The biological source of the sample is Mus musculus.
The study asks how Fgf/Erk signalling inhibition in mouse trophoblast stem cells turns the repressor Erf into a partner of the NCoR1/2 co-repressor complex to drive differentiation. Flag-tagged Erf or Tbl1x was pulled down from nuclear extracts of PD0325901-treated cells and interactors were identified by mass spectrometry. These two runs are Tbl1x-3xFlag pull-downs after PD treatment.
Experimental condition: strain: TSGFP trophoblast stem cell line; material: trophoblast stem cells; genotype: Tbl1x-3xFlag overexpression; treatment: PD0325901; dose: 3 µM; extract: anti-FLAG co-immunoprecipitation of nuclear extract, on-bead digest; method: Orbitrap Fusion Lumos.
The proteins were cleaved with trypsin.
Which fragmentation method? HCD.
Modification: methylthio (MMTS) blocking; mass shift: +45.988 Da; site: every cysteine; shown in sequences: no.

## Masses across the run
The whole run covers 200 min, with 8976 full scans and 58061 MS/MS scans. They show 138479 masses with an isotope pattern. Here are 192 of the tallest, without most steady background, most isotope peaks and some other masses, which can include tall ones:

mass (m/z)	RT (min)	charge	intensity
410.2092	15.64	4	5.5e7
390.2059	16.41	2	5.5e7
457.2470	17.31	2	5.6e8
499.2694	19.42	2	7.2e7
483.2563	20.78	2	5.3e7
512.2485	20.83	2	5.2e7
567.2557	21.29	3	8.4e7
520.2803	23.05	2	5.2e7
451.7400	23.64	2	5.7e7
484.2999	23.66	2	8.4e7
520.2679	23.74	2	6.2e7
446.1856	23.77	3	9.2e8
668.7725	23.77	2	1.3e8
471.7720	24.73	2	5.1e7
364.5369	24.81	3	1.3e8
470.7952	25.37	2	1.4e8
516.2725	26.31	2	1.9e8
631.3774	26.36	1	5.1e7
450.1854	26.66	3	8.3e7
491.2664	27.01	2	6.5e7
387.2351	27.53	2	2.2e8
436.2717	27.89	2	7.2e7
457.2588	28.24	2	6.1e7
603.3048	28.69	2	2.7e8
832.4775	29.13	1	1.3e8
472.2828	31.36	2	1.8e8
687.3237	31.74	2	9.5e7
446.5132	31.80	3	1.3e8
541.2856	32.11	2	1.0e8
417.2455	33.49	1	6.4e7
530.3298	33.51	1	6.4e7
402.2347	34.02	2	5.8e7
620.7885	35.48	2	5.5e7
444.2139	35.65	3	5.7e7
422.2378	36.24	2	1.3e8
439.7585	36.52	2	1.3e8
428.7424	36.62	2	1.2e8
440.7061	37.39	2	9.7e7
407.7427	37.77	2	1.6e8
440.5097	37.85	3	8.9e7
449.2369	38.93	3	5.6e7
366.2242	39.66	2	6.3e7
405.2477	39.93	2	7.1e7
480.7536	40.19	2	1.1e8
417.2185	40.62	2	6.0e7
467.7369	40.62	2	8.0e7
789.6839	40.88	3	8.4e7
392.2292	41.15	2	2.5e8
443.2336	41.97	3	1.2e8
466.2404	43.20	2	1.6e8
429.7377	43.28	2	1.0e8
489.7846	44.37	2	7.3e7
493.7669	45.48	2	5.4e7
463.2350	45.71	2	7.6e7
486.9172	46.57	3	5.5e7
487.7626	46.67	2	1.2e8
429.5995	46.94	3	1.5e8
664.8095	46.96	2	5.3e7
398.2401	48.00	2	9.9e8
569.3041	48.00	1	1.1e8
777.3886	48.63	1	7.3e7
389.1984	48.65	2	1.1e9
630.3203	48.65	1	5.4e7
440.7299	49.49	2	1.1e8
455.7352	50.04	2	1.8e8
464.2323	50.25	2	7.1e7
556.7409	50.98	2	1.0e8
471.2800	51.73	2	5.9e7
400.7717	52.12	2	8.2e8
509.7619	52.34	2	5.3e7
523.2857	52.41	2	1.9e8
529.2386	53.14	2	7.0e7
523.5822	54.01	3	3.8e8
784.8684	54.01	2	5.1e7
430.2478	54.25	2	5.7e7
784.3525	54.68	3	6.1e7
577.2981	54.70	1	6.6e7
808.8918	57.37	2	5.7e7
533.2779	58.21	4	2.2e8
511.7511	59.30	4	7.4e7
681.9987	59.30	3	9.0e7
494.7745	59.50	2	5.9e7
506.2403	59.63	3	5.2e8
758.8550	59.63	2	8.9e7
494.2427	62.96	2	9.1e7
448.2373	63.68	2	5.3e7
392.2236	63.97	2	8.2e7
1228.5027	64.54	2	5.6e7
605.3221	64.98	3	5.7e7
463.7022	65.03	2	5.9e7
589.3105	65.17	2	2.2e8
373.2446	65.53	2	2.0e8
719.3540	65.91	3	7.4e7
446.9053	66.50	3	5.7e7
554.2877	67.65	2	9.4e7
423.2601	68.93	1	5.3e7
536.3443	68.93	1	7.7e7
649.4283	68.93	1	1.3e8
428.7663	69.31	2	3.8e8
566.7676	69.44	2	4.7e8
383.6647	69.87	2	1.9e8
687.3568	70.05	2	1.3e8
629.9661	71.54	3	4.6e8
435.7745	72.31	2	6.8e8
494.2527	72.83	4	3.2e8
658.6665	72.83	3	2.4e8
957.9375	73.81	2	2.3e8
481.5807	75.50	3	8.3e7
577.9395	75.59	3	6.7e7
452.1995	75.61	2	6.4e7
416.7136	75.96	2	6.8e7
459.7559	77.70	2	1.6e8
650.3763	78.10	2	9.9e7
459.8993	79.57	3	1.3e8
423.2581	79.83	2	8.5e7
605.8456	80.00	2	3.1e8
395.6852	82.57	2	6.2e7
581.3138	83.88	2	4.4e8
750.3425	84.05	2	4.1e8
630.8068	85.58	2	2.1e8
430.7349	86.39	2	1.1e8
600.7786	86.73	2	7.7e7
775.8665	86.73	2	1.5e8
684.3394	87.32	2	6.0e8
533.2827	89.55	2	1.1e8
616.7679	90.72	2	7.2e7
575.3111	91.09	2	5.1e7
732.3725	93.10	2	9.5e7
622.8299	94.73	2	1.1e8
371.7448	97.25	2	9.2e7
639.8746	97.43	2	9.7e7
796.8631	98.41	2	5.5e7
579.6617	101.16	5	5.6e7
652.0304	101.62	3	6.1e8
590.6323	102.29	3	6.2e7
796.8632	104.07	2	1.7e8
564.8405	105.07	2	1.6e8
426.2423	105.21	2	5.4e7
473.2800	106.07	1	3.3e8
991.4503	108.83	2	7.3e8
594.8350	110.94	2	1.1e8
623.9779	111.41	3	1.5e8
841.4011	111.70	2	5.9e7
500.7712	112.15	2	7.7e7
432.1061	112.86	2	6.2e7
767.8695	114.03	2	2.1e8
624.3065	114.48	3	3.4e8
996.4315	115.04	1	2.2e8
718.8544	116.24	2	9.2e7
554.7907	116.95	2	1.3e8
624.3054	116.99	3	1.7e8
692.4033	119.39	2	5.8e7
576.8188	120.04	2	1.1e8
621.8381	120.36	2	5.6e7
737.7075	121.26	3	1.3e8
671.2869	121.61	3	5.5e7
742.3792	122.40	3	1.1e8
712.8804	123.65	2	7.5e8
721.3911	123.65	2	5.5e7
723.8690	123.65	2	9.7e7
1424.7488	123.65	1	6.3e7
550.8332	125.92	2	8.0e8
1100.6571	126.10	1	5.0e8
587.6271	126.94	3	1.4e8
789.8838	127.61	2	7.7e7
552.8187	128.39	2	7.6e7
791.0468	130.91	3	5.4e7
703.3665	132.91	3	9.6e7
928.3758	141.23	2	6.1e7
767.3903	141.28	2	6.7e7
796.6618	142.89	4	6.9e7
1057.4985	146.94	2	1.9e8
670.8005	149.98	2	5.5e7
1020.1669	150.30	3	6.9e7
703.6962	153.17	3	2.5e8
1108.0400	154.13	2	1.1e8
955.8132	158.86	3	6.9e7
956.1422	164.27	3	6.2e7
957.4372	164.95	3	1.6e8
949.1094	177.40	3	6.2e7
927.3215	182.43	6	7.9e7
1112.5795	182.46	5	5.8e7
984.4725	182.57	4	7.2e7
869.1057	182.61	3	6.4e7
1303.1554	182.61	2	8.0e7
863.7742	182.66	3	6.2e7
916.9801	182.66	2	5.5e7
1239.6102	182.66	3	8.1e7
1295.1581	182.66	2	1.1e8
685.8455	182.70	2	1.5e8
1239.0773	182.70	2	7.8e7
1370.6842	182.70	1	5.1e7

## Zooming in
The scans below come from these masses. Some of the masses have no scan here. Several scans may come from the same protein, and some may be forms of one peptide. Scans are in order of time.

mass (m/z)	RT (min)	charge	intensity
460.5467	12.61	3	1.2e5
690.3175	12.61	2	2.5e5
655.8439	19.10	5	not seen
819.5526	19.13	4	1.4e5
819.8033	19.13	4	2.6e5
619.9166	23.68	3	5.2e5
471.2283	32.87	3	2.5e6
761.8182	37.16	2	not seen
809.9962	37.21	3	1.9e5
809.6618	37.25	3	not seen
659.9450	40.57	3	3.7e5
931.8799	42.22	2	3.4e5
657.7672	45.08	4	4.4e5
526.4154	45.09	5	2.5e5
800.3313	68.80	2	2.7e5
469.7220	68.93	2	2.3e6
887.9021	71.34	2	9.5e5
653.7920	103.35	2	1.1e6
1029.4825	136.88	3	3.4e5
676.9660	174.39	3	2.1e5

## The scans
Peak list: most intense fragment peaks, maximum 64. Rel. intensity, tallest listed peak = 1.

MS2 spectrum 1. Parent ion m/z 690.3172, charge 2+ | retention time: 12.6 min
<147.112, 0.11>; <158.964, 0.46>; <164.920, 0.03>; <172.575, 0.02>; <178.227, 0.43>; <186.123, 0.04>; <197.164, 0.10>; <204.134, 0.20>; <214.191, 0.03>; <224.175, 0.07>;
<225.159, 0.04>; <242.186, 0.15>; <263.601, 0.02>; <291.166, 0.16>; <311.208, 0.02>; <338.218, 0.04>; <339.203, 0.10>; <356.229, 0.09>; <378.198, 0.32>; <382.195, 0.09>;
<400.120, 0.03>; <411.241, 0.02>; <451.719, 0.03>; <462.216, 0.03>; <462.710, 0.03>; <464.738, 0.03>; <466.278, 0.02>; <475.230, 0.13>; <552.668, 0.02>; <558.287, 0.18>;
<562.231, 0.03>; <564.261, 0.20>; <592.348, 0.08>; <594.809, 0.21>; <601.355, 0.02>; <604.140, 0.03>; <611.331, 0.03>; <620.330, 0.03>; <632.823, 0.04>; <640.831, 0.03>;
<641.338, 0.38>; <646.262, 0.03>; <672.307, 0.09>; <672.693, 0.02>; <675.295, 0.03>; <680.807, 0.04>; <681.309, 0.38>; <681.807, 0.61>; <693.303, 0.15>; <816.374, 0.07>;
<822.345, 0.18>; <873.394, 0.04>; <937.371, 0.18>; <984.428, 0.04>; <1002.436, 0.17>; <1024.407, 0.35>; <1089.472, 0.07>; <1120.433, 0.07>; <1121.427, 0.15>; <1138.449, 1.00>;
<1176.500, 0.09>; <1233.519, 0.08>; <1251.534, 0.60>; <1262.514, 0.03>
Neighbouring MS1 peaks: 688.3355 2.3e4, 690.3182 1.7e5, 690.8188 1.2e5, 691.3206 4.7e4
Assignments:
| m/z | ion |
|---|---|
| 147.112 | y1 |
| 186.123 | y2-H2O |
| 204.134 | y2 |
| 214.191 | a2 |
| 224.175 | b2-H2O |
| 225.159 | b2-NH3 |
| 242.186 | b2 |
| 291.166 | y3 |
| 338.218 | b3-H2O |
| 339.203 | b3-NH3 |
| 356.229 | b3 |
| 378.198 | y4 |
| 558.287 | b5 |
| 564.261 | y6 |
| 675.295 | y7-H2O |
| 681.309 | precursor-H2O^2+ |
| 681.807 | precursor-NH3^2+ |
| 693.303 | y7 |
| 816.374 | b7 |
| 822.345 | y8 |
| 873.394 | b8 |
| 937.371 | y9 |
| 984.428 | b9-H2O |
| 1002.436 | b9 |
| 1024.407 | y10 |
| 1089.472 | b10 |
| 1120.433 | y11-H2O |
| 1121.427 | y11-NH3 |
| 1138.449 | y11 |
| 1176.500 | b11 |
| 1233.519 | b12 |
| 1251.534 | y12 |
Candidate sequences:
#1 KLNSDEEGESSGK (confidence 0.99)
From: RNA polymerase-associated protein LEO1 (Leo1, Q5XJE5)

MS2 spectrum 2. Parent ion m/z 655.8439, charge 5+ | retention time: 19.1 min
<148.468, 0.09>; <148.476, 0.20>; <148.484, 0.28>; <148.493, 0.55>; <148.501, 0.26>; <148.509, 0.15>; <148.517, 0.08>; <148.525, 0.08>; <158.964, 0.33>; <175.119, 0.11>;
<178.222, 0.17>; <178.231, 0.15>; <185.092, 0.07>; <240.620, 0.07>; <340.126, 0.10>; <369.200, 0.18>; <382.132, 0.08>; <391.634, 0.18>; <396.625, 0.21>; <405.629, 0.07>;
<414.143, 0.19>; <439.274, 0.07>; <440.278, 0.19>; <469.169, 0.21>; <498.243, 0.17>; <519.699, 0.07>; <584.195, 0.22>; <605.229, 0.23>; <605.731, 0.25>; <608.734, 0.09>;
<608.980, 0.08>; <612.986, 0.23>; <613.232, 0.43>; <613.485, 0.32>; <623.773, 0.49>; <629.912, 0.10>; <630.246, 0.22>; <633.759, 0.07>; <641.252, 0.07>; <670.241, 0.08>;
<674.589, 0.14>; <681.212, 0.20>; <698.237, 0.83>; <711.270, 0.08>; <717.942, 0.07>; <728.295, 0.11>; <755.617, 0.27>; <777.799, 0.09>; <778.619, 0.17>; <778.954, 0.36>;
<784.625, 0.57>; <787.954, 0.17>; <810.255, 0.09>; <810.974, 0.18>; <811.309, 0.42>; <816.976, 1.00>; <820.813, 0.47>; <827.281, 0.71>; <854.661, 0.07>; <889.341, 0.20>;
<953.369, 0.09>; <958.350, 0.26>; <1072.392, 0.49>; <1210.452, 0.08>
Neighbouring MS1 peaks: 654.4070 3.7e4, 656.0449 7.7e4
Assignments:
| m/z | ion |
|---|---|
| 175.119 | y1 |
| 185.092 | internal PS |
| 240.620 | y4-H2O^2+ |
| 340.126 | b3 |
| 369.200 | y3 |
| 405.629 | b7-NH3^2+ |
| 414.143 | b7^2+ |
| 469.169 | b4 |
| 498.243 | y4 |
| 584.195 | b5 |
| 605.229 | y10^2+ |
| 605.731 | y10^2+ iso1 |
| 670.241 | a6 |
| 681.212 | b6-NH3 |
| 698.237 | b6 |
| 711.270 | y6-NH3 |
| 728.295 | y6 |
| 755.617 | y20^3+ |
| 784.625 | y21^3+ |
| 810.255 | b7-NH3 |
| 816.976 | y22^3+ |
| 820.813 | y15^2+ |
| 827.281 | b7 |
| 889.341 | y16^2+ |
| 953.369 | y17^2+ |
| 958.350 | y8 |
| 1072.392 | y9 |
Candidate sequences:
#1 SDHEDNEPSDEDQHSGSEAHNDDDDEGHR (confidence 0.99)
From: RNA polymerase-associated protein LEO1 (Leo1, Q5XJE5)

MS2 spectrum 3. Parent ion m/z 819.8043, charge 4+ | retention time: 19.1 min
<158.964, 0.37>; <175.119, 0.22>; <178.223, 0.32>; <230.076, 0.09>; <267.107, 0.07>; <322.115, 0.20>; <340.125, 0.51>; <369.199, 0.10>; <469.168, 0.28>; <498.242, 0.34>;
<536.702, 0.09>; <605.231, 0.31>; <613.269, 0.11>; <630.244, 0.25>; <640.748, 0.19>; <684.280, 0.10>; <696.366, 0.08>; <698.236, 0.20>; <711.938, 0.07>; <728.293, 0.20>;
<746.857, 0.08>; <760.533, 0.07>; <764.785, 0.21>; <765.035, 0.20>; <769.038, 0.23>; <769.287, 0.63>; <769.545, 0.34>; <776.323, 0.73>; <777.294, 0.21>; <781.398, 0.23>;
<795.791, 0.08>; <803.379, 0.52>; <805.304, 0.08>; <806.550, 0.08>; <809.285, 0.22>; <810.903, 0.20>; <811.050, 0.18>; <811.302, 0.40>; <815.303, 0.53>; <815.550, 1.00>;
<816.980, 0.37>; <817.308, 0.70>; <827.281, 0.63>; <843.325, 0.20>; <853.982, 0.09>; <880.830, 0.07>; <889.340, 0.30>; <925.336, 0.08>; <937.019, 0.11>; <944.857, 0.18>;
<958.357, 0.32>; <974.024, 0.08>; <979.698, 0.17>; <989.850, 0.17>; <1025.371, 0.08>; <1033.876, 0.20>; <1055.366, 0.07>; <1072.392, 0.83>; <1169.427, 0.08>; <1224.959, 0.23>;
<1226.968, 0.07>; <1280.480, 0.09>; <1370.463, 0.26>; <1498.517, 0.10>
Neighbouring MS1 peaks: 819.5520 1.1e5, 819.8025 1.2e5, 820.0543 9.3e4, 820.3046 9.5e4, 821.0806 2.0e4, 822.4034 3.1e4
Assignments:
| m/z | ion |
|---|---|
| 175.119 | y1 |
| 230.076 | internal DN |
| 267.107 | internal HE |
| 322.115 | b3-H2O |
| 340.125 | b3 |
| 369.199 | y3 |
| 469.168 | b4 |
| 498.242 | y4 |
| 536.702 | y9^2+ |
| 605.231 | y10^2+ |
| 613.269 | y5 |
| 640.748 | y11^2+ |
| 698.236 | b6 |
| 728.293 | y6 |
| 769.038 | y27^4+ |
| 769.287 | y27^4+ iso1 |
| 769.545 | y27^4+ iso2 |
| 777.294 | y14^2+ |
| 815.303 | precursor-NH3^4+ |
| 815.550 | precursor-NH3^4+ iso1 |
| 816.980 | y22^3+ |
| 817.308 | y22^3+ iso1 |
| 827.281 | b7 |
| 843.325 | y7 |
| 880.830 | y16-NH3^2+ |
| 889.340 | y16^2+ |
| 944.857 | y17-NH3^2+ |
| 958.357 | y8 |
| 989.850 | b18-NH3^2+ |
| 1025.371 | b19-NH3^2+ |
| 1033.876 | b19^2+ |
| 1055.366 | y9-NH3 |
| 1072.392 | y9 |
| 1224.959 | y22^2+ |
| 1280.480 | y11 |
| 1370.463 | b12 |
| 1498.517 | b13 |
Candidate sequences:
#1 SDHEDNEPSDEDQHSGSEAHNDDDDEGHR picked at isotope +1 (confidence 0.99)
From: RNA polymerase-associated protein LEO1 (Leo1, Q5XJE5)

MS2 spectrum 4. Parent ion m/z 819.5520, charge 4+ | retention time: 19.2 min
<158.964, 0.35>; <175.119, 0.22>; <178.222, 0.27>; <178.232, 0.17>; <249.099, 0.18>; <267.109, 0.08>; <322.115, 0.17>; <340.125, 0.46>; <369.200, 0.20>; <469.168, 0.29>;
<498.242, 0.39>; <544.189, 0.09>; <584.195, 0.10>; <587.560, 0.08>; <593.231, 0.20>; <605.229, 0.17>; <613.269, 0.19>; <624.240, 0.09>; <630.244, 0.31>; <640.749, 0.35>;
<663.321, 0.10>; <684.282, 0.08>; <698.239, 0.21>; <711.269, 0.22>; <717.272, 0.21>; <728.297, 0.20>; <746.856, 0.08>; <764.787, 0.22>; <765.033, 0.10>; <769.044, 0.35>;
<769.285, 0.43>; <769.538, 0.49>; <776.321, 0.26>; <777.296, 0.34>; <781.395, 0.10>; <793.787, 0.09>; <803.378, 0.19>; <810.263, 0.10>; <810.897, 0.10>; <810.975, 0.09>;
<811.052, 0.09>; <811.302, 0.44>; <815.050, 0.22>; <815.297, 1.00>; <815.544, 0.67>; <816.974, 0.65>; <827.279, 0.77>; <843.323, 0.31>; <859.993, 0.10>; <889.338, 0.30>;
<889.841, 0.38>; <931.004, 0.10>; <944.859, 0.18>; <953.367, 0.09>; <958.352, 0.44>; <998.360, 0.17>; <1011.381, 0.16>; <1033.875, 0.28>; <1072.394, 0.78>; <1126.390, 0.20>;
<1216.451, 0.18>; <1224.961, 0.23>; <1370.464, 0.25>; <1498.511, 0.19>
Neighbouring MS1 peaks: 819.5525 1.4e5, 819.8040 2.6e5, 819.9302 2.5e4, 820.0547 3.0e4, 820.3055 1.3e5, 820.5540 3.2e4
The same neutral mass as scan 2, at another charge and at about the same time. Shared peaks include scan 2's y4, y6, y8, y9, y10^2+, y16^2+, y17^2+ and y22^3+.
Assignments:
| m/z | ion |
|---|---|
| 175.119 | y1 |
| 249.099 | internal HE-H2O |
| 267.109 | internal HE |
| 322.115 | b3-H2O |
| 340.125 | b3 |
| 369.200 | y3 |
| 469.168 | b4 |
| 498.242 | y4 |
| 544.189 | internal PSDED |
| 584.195 | b5 |
| 593.231 | y16^3+ |
| 605.229 | y10^2+ |
| 613.269 | y5 |
| 640.749 | y11^2+ |
| 698.239 | b6 |
| 711.269 | y6-NH3 |
| 717.272 | y19^3+ |
| 728.297 | y6 |
| 777.296 | y14^2+ |
| 815.050 | precursor-H2O^4+ |
| 815.297 | precursor-NH3^4+ |
| 815.544 | precursor-NH3^4+ iso1 |
| 816.974 | y22^3+ |
| 827.279 | b7 |
| 843.323 | y7 |
| 859.993 | y23^3+ |
| 889.338 | y16^2+ |
| 889.841 | y16^2+ iso1 |
| 944.859 | y17-NH3^2+ |
| 953.367 | y17^2+ |
| 958.352 | y8 |
| 998.360 | b18^2+ |
| 1033.875 | b19^2+ |
| 1072.394 | y9 |
| 1126.390 | b10 |
| 1216.451 | y22-NH3^2+ |
| 1224.961 | y22^2+ |
| 1370.464 | b12 |
| 1498.511 | b13 |
Candidate sequences:
#1 SDHEDNEPSDEDQHSGSEAHNDDDDEGHR (confidence 0.99)
From: RNA polymerase-associated protein LEO1 (Leo1, Q5XJE5)

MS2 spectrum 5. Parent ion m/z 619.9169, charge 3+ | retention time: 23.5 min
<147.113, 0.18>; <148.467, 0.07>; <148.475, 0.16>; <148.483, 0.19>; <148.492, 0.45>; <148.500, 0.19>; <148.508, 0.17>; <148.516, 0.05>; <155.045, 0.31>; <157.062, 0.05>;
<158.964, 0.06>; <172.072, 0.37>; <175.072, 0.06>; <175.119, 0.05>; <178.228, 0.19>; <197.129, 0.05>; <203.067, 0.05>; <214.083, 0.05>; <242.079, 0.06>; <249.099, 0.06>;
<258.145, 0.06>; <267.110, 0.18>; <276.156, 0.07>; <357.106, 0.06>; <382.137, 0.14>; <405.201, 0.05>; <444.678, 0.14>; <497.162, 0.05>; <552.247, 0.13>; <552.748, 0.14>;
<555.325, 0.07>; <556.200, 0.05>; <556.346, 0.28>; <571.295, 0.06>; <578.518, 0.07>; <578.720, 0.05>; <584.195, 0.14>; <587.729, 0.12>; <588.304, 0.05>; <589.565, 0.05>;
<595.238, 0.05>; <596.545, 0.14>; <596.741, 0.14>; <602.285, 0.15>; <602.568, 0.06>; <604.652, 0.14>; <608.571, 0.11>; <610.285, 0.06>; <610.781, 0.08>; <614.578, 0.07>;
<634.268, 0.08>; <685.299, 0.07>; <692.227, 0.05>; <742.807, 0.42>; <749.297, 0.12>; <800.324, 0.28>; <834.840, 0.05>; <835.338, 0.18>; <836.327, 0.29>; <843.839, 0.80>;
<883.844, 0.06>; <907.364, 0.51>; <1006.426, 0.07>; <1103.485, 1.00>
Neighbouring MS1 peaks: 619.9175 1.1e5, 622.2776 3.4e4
Assignments:
| m/z | ion |
|---|---|
| 147.113 | y1 |
| 155.045 | b2-NH3 |
| 172.072 | b2 |
| 175.072 | internal SD-CO |
| 197.129 | internal PV |
| 203.067 | internal SD |
| 242.079 | b3-NH3 |
| 249.099 | internal EH-H2O |
| 258.145 | y2-H2O |
| 267.110 | internal EH |
| 276.156 | y2 |
| 357.106 | b4-NH3 |
| 382.137 | internal DEH |
| 405.201 | y3 |
| 497.162 | internal DDEH |
| 552.247 | y10^2+ |
| 552.748 | y10^2+ iso1 |
| 634.268 | y5 |
| 685.299 | y12^2+ |
| 742.807 | y13^2+ |
| 749.297 | y6 |
| 800.324 | y14^2+ |
| 834.840 | y15-H2O^2+ |
| 836.327 | y7 |
| 843.839 | y15^2+ |
| 907.364 | y8 |
| 1006.426 | y9 |
| 1103.485 | y10 |
Candidate sequences:
#1 GNSDDEHPVASDNDEEK (confidence 0.99)
From: RNA polymerase-associated protein LEO1 (Leo1, Q5XJE5)

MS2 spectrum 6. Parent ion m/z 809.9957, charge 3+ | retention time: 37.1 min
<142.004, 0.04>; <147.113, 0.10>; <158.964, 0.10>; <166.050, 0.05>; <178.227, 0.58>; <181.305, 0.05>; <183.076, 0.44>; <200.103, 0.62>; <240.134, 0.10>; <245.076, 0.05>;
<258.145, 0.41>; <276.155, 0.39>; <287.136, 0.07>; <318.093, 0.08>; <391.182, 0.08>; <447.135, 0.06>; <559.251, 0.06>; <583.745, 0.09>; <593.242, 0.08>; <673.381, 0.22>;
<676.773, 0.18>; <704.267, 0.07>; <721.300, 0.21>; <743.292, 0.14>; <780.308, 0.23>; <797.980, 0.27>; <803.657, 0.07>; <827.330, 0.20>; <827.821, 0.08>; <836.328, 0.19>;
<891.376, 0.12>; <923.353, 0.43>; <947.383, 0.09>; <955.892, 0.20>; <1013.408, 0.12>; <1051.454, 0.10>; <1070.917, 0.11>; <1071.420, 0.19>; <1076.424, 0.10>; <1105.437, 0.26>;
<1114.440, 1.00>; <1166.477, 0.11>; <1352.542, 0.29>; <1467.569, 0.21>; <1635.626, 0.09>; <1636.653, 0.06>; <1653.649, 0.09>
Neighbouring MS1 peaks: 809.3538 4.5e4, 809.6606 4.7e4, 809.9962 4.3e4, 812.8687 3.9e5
Assignments:
| m/z | ion |
|---|---|
| 147.113 | y1 |
| 183.076 | b2-NH3 |
| 200.103 | b2 |
| 245.076 | internal DE |
| 258.145 | y2-H2O |
| 276.155 | y2 |
| 287.136 | b3 |
| 318.093 | internal SDD |
| 391.182 | y3 |
| 447.135 | internal SDDE |
| 559.251 | internal DEKW |
| 583.745 | y10^2+ |
| 593.242 | y5 |
| 676.773 | y12^2+ |
| 704.267 | y6-NH3 |
| 721.300 | y6 |
| 743.292 | y19^3+ |
| 803.657 | precursor-H2O^3+ |
| 827.330 | y14^2+ |
| 836.328 | y7 |
| 891.376 | y15^2+ |
| 923.353 | y8 |
| 947.383 | y16-NH3^2+ |
| 955.892 | y16^2+ |
| 1013.408 | y17^2+ |
| 1051.454 | y9 |
| 1070.917 | y18^2+ |
| 1071.420 | y18^2+ iso1 |
| 1076.424 | b19^2+ |
| 1105.437 | y19-H2O^2+ |
| 1114.440 | y19^2+ |
| 1166.477 | y10 |
| 1352.542 | y12 |
| 1467.569 | y13 |
| 1635.626 | y14-H2O |
| 1653.649 | y14 |
Candidate sequences:
#1 AQSDDEKWDGEDKSDQSDDEK picked at isotope +1 (confidence 0.99)
From: RNA polymerase-associated protein LEO1 (Leo1, Q5XJE5)

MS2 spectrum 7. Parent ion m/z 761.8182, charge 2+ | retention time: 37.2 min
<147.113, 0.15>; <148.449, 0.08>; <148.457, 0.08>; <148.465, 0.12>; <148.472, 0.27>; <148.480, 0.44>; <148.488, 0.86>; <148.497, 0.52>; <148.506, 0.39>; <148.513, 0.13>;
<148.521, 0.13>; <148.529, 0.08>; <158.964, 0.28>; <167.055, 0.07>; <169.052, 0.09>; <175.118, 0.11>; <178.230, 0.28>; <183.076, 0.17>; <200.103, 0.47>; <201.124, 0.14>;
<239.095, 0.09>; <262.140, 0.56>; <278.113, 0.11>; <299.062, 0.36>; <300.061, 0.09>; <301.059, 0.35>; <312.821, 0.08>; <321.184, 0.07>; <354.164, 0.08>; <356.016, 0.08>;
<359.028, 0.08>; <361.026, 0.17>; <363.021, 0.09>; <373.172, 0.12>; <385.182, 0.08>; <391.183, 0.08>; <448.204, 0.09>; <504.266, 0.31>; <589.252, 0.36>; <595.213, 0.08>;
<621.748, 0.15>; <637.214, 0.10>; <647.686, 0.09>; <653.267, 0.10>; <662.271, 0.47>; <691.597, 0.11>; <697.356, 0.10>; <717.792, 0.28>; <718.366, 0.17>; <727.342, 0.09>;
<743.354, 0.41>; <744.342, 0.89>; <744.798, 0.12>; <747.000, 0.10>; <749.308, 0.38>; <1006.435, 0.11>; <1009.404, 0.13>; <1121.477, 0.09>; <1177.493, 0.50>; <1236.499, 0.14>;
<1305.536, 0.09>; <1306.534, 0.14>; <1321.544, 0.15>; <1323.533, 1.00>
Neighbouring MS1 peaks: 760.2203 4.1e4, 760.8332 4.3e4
Assignments:
| m/z | ion |
|---|---|
| 147.113 | y1 |
| 183.076 | b2-NH3 |
| 200.103 | b2 |
| 262.140 | y2 |
| 373.172 | y3-H2O |
| 391.183 | y3 |
| 448.204 | y4 |
| 653.267 | y11-H2O^2+ |
| 662.271 | y11^2+ |
| 717.792 | y12-NH3^2+ |
| 749.308 | y6 |
| 1121.477 | y9 |
| 1236.499 | y10 |
| 1323.533 | y11 |
Candidate sequences:
#1 AQSDDEKWDGEDK (confidence 0.99)
From: RNA polymerase-associated protein LEO1 (Leo1, Q5XJE5)

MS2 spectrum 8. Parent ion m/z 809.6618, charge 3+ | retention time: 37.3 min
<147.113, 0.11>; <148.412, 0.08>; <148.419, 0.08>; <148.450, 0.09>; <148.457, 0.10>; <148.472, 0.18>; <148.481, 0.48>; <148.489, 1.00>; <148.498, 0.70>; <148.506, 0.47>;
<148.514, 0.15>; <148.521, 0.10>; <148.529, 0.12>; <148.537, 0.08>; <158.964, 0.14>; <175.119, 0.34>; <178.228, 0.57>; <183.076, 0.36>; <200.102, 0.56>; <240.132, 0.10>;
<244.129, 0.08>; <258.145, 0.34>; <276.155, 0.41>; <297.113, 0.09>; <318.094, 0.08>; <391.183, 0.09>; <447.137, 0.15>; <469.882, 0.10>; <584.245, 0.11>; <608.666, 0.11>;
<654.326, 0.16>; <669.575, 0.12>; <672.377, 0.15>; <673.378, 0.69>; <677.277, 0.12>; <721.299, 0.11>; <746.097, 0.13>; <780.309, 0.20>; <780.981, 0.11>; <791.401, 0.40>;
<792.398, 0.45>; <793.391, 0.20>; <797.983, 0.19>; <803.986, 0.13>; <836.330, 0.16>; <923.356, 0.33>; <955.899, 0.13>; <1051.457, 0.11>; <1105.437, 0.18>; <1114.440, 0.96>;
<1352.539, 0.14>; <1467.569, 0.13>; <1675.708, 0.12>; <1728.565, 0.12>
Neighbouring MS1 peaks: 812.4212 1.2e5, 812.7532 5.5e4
Against scan 7, this peptide measures about 904.34 Da heavier. Recurring here: scan 7's b2 and y1. Moved by the same mass, divided by the ion's charge: that scan's y4 to 1352.539 (y12 here), y11^2+ to 1114.440 (y19^2+ here).
Assignments:
| m/z | ion |
|---|---|
| 147.113 | y1 |
| 183.076 | b2-NH3 |
| 200.102 | b2 |
| 258.145 | y2-H2O |
| 276.155 | y2 |
| 318.094 | internal SDD |
| 391.183 | y3 |
| 447.137 | internal SDDE |
| 721.299 | y6 |
| 803.986 | precursor-NH3^3+ |
| 836.330 | y7 |
| 923.356 | y8 |
| 955.899 | y16^2+ |
| 1051.457 | y9 |
| 1105.437 | y19-H2O^2+ |
| 1114.440 | y19^2+ |
| 1352.539 | y12 |
| 1467.569 | y13 |
Candidate sequences:
#1 AQSDDEKWDGEDKSDQSDDEK (confidence 0.99)
From: RNA polymerase-associated protein LEO1 (Leo1, Q5XJE5)

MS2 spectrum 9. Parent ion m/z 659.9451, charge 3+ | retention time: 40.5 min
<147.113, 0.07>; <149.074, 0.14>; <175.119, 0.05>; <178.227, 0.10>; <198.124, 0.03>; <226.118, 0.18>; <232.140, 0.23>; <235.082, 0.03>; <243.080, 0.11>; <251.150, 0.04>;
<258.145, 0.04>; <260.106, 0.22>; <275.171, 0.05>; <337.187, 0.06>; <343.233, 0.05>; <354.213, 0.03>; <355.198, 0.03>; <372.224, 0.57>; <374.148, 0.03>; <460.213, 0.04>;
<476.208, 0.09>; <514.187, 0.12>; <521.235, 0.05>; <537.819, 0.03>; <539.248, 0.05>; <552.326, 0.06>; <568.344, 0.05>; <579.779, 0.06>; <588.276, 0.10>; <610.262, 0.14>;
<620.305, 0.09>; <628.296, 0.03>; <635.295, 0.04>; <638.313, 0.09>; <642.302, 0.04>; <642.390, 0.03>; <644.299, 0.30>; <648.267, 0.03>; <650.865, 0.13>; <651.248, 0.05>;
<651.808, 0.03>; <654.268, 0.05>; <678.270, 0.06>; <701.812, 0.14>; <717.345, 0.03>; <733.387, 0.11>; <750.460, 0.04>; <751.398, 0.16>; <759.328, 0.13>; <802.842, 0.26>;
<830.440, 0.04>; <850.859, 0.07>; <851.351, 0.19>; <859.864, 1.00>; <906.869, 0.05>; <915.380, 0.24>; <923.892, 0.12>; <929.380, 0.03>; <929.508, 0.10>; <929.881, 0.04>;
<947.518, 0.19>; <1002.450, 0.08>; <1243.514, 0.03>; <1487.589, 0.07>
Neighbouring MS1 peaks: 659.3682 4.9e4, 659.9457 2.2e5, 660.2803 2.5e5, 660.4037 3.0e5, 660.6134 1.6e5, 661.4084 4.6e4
Assignments:
| m/z | ion |
|---|---|
| 175.119 | y1 |
| 198.124 | internal PQ-CO |
| 226.118 | internal PQ |
| 232.140 | y2 |
| 243.080 | b2-NH3 |
| 260.106 | b2 |
| 374.148 | b3 |
| 476.208 | y4 |
| 579.779 | y10^2+ |
| 635.295 | y11-H2O^2+ |
| 644.299 | y11^2+ |
| 654.268 | precursor-NH3^3+ |
| 678.270 | y6 |
| 701.812 | y12^2+ |
| 759.328 | y13^2+ |
| 802.842 | y14^2+ |
| 850.859 | y15-H2O^2+ |
| 851.351 | y15-NH3^2+ |
| 859.864 | y15^2+ |
| 915.380 | y16-NH3^2+ |
| 923.892 | y16^2+ |
| 1002.450 | y9 |
Candidate sequences:
#1 MQNSDDERPQVSDEDGR (confidence 0.99)
From: RNA polymerase-associated protein LEO1 (Leo1, Q5XJE5)

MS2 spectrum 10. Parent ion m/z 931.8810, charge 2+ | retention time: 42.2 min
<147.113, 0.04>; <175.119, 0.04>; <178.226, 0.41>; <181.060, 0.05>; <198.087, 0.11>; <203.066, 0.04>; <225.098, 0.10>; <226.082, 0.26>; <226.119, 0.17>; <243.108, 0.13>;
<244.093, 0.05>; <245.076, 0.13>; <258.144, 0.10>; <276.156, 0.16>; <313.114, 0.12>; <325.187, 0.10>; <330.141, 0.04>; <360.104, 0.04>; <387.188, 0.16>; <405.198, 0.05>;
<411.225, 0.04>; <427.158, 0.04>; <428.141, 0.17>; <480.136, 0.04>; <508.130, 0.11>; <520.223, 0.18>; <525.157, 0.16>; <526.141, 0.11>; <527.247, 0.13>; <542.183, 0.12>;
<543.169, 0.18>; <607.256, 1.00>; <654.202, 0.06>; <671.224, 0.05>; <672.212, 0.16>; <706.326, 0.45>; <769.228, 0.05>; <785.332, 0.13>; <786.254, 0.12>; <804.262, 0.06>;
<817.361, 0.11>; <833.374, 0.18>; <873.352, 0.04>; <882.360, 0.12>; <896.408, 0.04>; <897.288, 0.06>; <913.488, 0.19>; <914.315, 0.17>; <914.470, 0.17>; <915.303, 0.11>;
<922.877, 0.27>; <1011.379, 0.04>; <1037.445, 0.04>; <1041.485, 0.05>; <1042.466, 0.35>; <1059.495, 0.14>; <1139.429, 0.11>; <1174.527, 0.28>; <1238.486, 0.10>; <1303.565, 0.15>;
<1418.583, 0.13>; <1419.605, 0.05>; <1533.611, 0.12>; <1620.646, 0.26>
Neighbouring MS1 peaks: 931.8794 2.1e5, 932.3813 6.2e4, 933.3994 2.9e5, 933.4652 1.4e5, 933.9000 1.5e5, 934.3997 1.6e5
Assignments:
| m/z | ion |
|---|---|
| 147.113 | y1 |
| 203.066 | internal SD |
| 225.098 | b2-H2O |
| 226.082 | b2-NH3 |
| 226.119 | internal QP |
| 243.108 | b2 |
| 244.093 | internal DQ |
| 245.076 | internal DE |
| 258.144 | y2-H2O |
| 276.156 | y2 |
| 313.114 | b3-NH3 |
| 325.187 | internal PQV |
| 330.141 | b3 |
| 360.104 | internal DDE |
| 387.188 | y3-H2O |
| 405.198 | y3 |
| 427.158 | b4-H2O |
| 428.141 | b4-NH3 |
| 520.223 | y4 |
| 527.247 | internal PQVSD |
| 542.183 | b5-H2O |
| 543.169 | b5-NH3 |
| 607.256 | y5 |
| 671.224 | b6-H2O |
| 672.212 | b6-NH3 |
| 706.326 | y6 |
| 786.254 | b7-H2O |
| 804.262 | b7 |
| 817.361 | y7-NH3 |
| 914.315 | b8-H2O |
| 915.303 | b8-NH3 |
| 922.877 | precursor-H2O^2+ |
| 1041.485 | y9-H2O |
| 1042.466 | y9-NH3 |
| 1059.495 | y9 |
| 1139.429 | b10-H2O |
| 1174.527 | y10 |
| 1238.486 | b11-H2O |
| 1303.565 | y11 |
| 1418.583 | y12 |
| 1533.611 | y13 |
| 1620.646 | y14 |
Candidate sequences:
#1 QNSDDEDQPQVSDEEK (confidence 0.99)
From: RNA polymerase-associated protein LEO1 (Leo1, Q5XJE5)

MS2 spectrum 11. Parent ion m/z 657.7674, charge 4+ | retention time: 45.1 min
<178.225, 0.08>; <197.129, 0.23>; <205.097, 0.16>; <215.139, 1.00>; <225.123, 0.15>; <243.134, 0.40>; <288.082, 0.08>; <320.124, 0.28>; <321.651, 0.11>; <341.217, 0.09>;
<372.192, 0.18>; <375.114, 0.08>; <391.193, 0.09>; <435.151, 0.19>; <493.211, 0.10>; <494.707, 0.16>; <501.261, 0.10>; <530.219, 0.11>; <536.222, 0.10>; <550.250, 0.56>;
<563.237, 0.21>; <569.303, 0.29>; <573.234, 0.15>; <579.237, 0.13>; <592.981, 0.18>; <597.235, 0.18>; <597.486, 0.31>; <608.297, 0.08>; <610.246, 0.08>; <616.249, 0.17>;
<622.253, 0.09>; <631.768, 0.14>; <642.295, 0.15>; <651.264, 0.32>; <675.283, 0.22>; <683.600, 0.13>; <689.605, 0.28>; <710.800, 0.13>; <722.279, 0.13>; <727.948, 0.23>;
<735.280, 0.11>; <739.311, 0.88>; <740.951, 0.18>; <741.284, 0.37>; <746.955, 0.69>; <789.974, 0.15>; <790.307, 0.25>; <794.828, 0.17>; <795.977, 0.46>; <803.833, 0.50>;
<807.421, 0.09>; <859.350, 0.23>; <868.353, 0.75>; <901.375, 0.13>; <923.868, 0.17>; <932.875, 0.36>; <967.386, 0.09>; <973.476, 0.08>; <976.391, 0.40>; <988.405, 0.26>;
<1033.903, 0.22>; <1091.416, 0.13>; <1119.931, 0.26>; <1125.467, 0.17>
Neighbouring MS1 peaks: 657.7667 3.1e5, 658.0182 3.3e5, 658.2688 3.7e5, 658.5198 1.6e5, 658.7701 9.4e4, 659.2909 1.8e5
Assignments:
| m/z | ion |
|---|---|
| 205.097 | internal FG |
| 215.139 | a2 |
| 225.123 | b2-H2O |
| 243.134 | b2 |
| 288.082 | internal GDD |
| 320.124 | internal FGD |
| 321.651 | y5^2+ |
| 372.192 | b3-H2O |
| 375.114 | internal GDDS |
| 391.193 | y3 |
| 435.151 | internal FGDD |
| 493.211 | y14^3+ |
| 494.707 | y9^2+ |
| 536.222 | y15^3+ |
| 563.237 | y10^2+ |
| 579.237 | y16^3+ |
| 597.235 | y22^4+ |
| 597.486 | y22^4+ iso1 |
| 622.253 | y17^3+ |
| 631.768 | y11^2+ |
| 642.295 | y5 |
| 651.264 | y18^3+ |
| 675.283 | y12^2+ |
| 689.605 | y19^3+ |
| 710.800 | y13^2+ |
| 727.948 | y20^3+ |
| 739.311 | y14^2+ |
| 746.955 | y21^3+ |
| 794.828 | y15-H2O^2+ |
| 795.977 | y22^3+ |
| 803.833 | y15^2+ |
| 859.350 | y16-H2O^2+ |
| 868.353 | y16^2+ |
| 901.375 | y8 |
| 923.868 | y17-H2O^2+ |
| 932.875 | y17^2+ |
| 967.386 | y18-H2O^2+ |
| 976.391 | y18^2+ |
| 988.405 | y9 |
| 1033.903 | y19^2+ |
| 1091.416 | y20^2+ |
| 1119.931 | y21^2+ |
| 1125.467 | y10 |
Candidate sequences:
#1 ELFGDDSEEEGASHHSGSDNHSER (confidence 0.99)
From: RNA polymerase-associated protein LEO1 (Leo1, Q5XJE5)

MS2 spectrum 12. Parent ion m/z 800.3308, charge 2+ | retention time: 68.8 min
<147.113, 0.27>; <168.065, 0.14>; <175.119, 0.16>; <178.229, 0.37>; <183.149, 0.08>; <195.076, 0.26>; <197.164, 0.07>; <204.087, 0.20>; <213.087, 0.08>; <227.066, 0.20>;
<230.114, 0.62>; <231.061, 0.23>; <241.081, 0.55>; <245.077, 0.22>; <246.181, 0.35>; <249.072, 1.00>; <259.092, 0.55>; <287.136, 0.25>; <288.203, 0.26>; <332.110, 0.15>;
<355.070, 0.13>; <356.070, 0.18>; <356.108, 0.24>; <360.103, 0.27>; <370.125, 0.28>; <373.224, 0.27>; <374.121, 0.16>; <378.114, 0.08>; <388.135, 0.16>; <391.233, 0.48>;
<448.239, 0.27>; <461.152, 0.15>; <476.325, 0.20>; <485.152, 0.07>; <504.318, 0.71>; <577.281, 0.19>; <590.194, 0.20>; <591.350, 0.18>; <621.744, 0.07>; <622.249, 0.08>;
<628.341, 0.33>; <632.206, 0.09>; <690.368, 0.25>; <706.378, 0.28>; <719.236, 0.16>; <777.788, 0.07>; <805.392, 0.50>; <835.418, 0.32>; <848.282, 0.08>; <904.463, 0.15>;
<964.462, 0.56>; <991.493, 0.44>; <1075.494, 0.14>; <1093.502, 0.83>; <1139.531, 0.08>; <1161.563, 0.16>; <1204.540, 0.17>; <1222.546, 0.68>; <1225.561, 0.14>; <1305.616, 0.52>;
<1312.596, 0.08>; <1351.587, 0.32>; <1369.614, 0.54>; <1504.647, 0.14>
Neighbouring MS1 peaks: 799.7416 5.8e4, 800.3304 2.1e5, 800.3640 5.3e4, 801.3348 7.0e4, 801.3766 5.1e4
Assignments:
| m/z | ion |
|---|---|
| 231.061 | y2-H2O |
| 249.072 | y2 |
| 332.110 | internal SDE |
| 356.108 | internal DEE-H2O |
| 360.103 | y3-H2O |
| 370.125 | internal EEE-H2O |
| 373.224 | b3-H2O |
| 374.121 | internal DEE |
| 378.114 | y3 |
| 388.135 | internal EEE |
| 391.233 | b3 |
| 461.152 | internal SDEE |
| 476.325 | a4 |
| 504.318 | b4 |
| 591.350 | b5 |
| 706.378 | b6 |
| 835.418 | b7 |
| 964.462 | b8 |
| 1075.494 | b9-H2O |
| 1093.502 | b9 |
| 1204.540 | b10-H2O |
| 1222.546 | b10 |
| 1351.587 | b11 |
Candidate sequences:
#1 KYVISDEEEEEDD (confidence 0.99)
From: RNA polymerase-associated protein LEO1 (Leo1, Q5XJE5)
Probable co-eluting peptide: TQGSSM(ox)SVDLESDVK (2+, m/z 799.86): y1 147.113, b2 230.114, y2 246.181, b3 287.136, y4 448.239, y5 577.281, y6 690.368, y7 805.392, y8 904.463, y9 991.493, y11 1225.561, y12 1312.596, y13 1369.614

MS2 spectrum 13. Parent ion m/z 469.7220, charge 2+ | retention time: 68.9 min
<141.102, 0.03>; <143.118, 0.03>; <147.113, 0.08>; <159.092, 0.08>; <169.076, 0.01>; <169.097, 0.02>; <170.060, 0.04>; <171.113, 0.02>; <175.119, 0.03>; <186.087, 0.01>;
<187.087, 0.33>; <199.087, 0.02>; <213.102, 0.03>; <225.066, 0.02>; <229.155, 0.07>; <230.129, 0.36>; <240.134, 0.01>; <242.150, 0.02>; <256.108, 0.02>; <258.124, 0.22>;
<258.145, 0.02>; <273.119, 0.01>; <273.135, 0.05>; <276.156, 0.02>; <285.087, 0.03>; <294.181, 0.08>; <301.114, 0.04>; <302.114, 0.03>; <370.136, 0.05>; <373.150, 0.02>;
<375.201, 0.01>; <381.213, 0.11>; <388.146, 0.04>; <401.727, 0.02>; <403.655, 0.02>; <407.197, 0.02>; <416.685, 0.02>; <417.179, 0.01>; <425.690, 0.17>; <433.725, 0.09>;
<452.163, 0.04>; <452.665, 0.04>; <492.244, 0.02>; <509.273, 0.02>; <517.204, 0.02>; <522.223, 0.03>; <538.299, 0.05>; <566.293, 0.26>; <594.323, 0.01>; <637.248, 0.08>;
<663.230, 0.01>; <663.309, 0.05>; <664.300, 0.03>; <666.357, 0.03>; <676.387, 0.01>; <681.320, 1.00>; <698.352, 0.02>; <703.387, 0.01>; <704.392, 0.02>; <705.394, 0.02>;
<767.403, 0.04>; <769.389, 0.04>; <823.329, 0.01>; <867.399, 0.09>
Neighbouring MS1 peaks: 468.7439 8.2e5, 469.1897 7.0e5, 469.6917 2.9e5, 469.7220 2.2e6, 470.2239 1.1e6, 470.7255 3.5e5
Assignments:
| m/z | ion |
|---|---|
| 147.113 | y1 |
| 159.092 | immonium W |
| 186.087 | internal GQ |
| 230.129 | a2 |
| 258.124 | b2 |
| 273.119 | internal GQS |
| 294.181 | y2 |
| 301.114 | internal DGQ |
| 302.114 | internal WD |
| 373.150 | b3 |
| 381.213 | y3 |
| 388.146 | internal DGQS |
| 425.690 | y7-NH3^2+ |
| 492.244 | y4-NH3 |
| 509.273 | y4 |
| 566.293 | y5 |
| 663.309 | y6-H2O |
| 664.300 | y6-NH3 |
| 681.320 | y6 |
| 867.399 | y7 |
Candidate sequences:
#1 AWDGQSFK (confidence 0.99)
From: Ribosomal biogenesis protein LAS1L (Las1l, A2BE28)

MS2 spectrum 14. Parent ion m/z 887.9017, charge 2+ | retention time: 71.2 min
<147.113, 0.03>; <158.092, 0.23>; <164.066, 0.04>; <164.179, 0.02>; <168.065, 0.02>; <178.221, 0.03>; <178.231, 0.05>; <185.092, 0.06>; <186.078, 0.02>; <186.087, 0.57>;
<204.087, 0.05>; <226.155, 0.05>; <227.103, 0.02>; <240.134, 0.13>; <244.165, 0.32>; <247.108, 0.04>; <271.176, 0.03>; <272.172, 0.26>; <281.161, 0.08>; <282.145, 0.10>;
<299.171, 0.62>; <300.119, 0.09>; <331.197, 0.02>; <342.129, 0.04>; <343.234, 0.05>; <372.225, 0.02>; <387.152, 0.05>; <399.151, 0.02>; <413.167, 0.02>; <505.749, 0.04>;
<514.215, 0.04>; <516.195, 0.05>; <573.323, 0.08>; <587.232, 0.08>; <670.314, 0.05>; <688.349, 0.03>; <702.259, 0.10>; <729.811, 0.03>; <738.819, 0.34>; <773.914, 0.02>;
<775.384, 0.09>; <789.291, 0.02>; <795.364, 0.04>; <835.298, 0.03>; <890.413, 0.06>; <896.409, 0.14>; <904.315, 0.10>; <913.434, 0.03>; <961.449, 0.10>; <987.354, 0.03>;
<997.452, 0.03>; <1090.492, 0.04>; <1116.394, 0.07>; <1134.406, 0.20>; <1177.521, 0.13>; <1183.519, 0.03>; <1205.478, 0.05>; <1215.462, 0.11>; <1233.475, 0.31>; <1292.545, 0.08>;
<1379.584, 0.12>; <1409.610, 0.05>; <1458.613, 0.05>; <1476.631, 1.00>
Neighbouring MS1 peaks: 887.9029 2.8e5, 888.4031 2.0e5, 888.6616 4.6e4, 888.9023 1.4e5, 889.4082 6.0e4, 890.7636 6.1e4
Assignments:
| m/z | ion |
|---|---|
| 147.113 | y1 |
| 158.092 | a2 |
| 185.092 | internal PS |
| 186.087 | b2 |
| 226.155 | y2-H2O |
| 244.165 | y2 |
| 271.176 | a3 |
| 281.161 | b3-H2O |
| 282.145 | b3-NH3 |
| 299.171 | b3 |
| 300.119 | internal PSD |
| 343.234 | y3 |
| 387.152 | internal PSDS |
| 516.195 | internal PSDSE |
| 573.323 | y5 |
| 587.232 | internal PSDSEA |
| 688.349 | y6 |
| 729.811 | y14-H2O^2+ |
| 738.819 | y14^2+ |
| 775.384 | y7 |
| 795.364 | y15^2+ |
| 890.413 | y8 |
| 961.449 | y9 |
| 1090.492 | y10 |
| 1177.521 | y11 |
| 1292.545 | y12 |
| 1379.584 | y13 |
| 1458.613 | y14-H2O |
| 1476.631 | y14 |
Candidate sequences:
#1 NAIPSDSEADSDTEVPK (confidence 0.99)
From: RNA polymerase-associated protein LEO1 (Leo1, Q5XJE5)

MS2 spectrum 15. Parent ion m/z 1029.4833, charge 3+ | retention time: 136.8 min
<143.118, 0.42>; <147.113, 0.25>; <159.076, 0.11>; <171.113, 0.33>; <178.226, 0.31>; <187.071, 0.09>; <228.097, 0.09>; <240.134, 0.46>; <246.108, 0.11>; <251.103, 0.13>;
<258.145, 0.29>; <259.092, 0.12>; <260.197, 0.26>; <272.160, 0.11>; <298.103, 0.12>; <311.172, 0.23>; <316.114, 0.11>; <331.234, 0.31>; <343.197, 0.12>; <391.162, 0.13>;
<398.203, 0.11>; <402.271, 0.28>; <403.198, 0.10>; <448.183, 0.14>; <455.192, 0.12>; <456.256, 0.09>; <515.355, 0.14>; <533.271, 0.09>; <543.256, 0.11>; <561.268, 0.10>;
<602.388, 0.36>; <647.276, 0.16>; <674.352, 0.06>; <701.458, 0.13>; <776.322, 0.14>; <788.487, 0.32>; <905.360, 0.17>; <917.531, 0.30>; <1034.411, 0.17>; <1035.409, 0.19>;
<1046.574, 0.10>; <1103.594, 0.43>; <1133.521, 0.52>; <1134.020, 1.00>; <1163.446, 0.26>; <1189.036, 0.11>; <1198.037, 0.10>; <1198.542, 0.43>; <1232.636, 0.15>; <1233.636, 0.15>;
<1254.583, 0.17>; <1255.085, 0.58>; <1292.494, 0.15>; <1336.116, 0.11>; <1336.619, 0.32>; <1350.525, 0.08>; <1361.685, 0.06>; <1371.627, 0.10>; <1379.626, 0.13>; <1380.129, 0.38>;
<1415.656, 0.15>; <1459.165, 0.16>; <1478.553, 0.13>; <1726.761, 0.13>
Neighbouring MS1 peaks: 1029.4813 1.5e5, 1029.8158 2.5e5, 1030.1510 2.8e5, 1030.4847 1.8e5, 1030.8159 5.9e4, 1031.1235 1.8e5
Assignments:
| m/z | ion |
|---|---|
| 143.118 | a2 |
| 147.113 | y1 |
| 159.076 | internal SA |
| 171.113 | b2 |
| 187.071 | internal EG |
| 228.097 | internal SAS-H2O |
| 240.134 | b3-H2O |
| 246.108 | internal SAS |
| 251.103 | internal SY |
| 258.145 | b3 |
| 259.092 | internal EE |
| 260.197 | y2 |
| 272.160 | internal LSA |
| 298.103 | internal EEG-H2O |
| 311.172 | b4-H2O |
| 316.114 | internal EEG |
| 331.234 | y3 |
| 343.197 | internal SLAA |
| 398.203 | b5-H2O |
| 402.271 | y4 |
| 515.355 | y5 |
| 561.268 | b6-H2O |
| 602.388 | y6 |
| 647.276 | internal PDRYD |
| 674.352 | b7-H2O |
| 701.458 | y7 |
| 776.322 | internal PDRYDE |
| 788.487 | y8 |
| 917.531 | y9 |
| 1046.574 | y10 |
| 1103.594 | y11 |
| 1133.521 | y20^2+ |
| 1134.020 | y20^2+ iso1 |
| 1189.036 | y21-H2O^2+ |
| 1198.037 | y21^2+ |
| 1232.636 | y12 |
| 1233.636 | y12 iso1 |
| 1254.583 | y22^2+ |
| 1336.116 | y23^2+ |
| 1336.619 | y23^2+ iso1 |
| 1361.685 | y13 |
| 1379.626 | y24^2+ |
| 1380.129 | y24^2+ iso1 |
Candidate sequences:
#1 GLSASYLEPDRYDEEEEGEESVSLAAIK (confidence 0.99)
From: RNA polymerase-associated protein LEO1 (Leo1, Q5XJE5)

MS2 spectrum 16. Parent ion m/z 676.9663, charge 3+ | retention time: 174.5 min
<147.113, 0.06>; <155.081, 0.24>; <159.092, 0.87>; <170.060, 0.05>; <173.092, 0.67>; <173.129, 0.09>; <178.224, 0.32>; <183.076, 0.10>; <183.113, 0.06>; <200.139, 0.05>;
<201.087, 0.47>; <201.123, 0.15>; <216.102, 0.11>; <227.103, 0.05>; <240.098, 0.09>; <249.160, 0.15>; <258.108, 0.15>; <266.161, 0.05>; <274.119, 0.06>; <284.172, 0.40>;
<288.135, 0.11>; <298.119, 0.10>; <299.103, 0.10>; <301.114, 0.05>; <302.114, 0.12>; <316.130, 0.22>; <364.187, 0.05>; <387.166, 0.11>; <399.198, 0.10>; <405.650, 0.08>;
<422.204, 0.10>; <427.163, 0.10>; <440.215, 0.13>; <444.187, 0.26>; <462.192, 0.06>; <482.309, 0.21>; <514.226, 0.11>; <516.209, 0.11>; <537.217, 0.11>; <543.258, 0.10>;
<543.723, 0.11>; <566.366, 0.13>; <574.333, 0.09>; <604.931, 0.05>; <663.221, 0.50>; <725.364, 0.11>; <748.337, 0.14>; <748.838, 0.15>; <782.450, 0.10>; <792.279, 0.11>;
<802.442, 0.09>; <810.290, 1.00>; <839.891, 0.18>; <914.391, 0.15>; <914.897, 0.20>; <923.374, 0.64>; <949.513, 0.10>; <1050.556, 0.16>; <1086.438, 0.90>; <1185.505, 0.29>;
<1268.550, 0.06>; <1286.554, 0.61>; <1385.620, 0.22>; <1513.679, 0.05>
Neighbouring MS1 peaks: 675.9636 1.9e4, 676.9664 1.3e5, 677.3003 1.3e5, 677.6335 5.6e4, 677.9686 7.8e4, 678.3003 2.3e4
Assignments:
| m/z | ion |
|---|---|
| 147.113 | y1 |
| 159.092 | immonium W |
| 173.092 | a2 |
| 173.129 | internal VT-CO |
| 183.076 | b2-H2O |
| 183.113 | internal VT-H2O |
| 201.087 | b2 |
| 201.123 | internal VT |
| 240.098 | internal EQ-H2O |
| 258.108 | internal EQ |
| 266.161 | y2-H2O |
| 284.172 | y2 |
| 288.135 | internal EW-CO |
| 298.119 | internal EW-H2O |
| 316.130 | internal EW |
| 364.187 | internal TVY |
| 387.166 | b3 |
| 399.198 | y3 |
| 405.650 | y6^2+ |
| 444.187 | internal WEQ |
| 462.192 | y7^2+ |
| 514.226 | y4 |
| 516.209 | b4 |
| 543.258 | internal WEQV |
| 543.723 | y8^2+ |
| 663.221 | y5 |
| 748.337 | y12-H2O^2+ |
| 748.838 | y12-H2O^2+ iso1 |
| 792.279 | y6-H2O |
| 810.290 | y6 |
| 914.897 | y14^2+ |
| 923.374 | y7 |
| 1086.438 | y8 |
| 1185.505 | y9 |
| 1268.550 | y10-H2O |
| 1286.554 | y10 |
| 1385.620 | y11 |
| 1513.679 | y12 |
Candidate sequences:
#1 AEWEQVTVYLFCDDHK (confidence 0.99)
From: Ribosomal biogenesis protein LAS1L (Las1l, A2BE28)

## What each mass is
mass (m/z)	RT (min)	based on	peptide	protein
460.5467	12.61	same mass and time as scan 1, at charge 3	KLNSDEEGESSGK	Leo1
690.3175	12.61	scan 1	KLNSDEEGESSGK	Leo1
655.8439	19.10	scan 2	SDHEDNEPSDEDQHSGSEAHNDDDDEGHR	Leo1
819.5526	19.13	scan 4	SDHEDNEPSDEDQHSGSEAHNDDDDEGHR	Leo1
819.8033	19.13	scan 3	SDHEDNEPSDEDQHSGSEAHNDDDDEGHR picked at isotope +1	Leo1
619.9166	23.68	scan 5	GNSDDEHPVASDNDEEK	Leo1
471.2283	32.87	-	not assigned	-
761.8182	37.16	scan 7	AQSDDEKWDGEDK	Leo1
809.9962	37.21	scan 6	AQSDDEKWDGEDKSDQSDDEK picked at isotope +1	Leo1
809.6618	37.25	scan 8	AQSDDEKWDGEDKSDQSDDEK	Leo1
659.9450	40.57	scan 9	MQNSDDERPQVSDEDGR	Leo1
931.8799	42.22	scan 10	QNSDDEDQPQVSDEEK	Leo1
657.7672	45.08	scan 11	ELFGDDSEEEGASHHSGSDNHSER	Leo1
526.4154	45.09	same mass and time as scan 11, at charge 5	ELFGDDSEEEGASHHSGSDNHSER	Leo1
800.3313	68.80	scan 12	KYVISDEEEEEDD	Leo1
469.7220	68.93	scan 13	AWDGQSFK	Las1l
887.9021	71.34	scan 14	NAIPSDSEADSDTEVPK	Leo1
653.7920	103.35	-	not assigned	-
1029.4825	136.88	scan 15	GLSASYLEPDRYDEEEEGEESVSLAAIK	Leo1
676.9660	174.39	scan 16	AEWEQVTVYLFCDDHK	Las1l

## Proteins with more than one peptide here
- Scans 1, 2, 3, 4, 5, 6, 7, 8, 9, 10, 11, 12, 14 and 15: 11 peptides of RNA polymerase-associated protein LEO1 (Leo1, Q5XJE5). These scans cover residues 60-83, 94-122, 138-158, 211-260, 291-307, 565-592, 628-640 and 655-667 of its 667 residues.
- Scans 13 and 16: 2 peptides of Ribosomal biogenesis protein LAS1L (Las1l, A2BE28). These scans cover residues 7-14 and 34-49 of its 776 residues.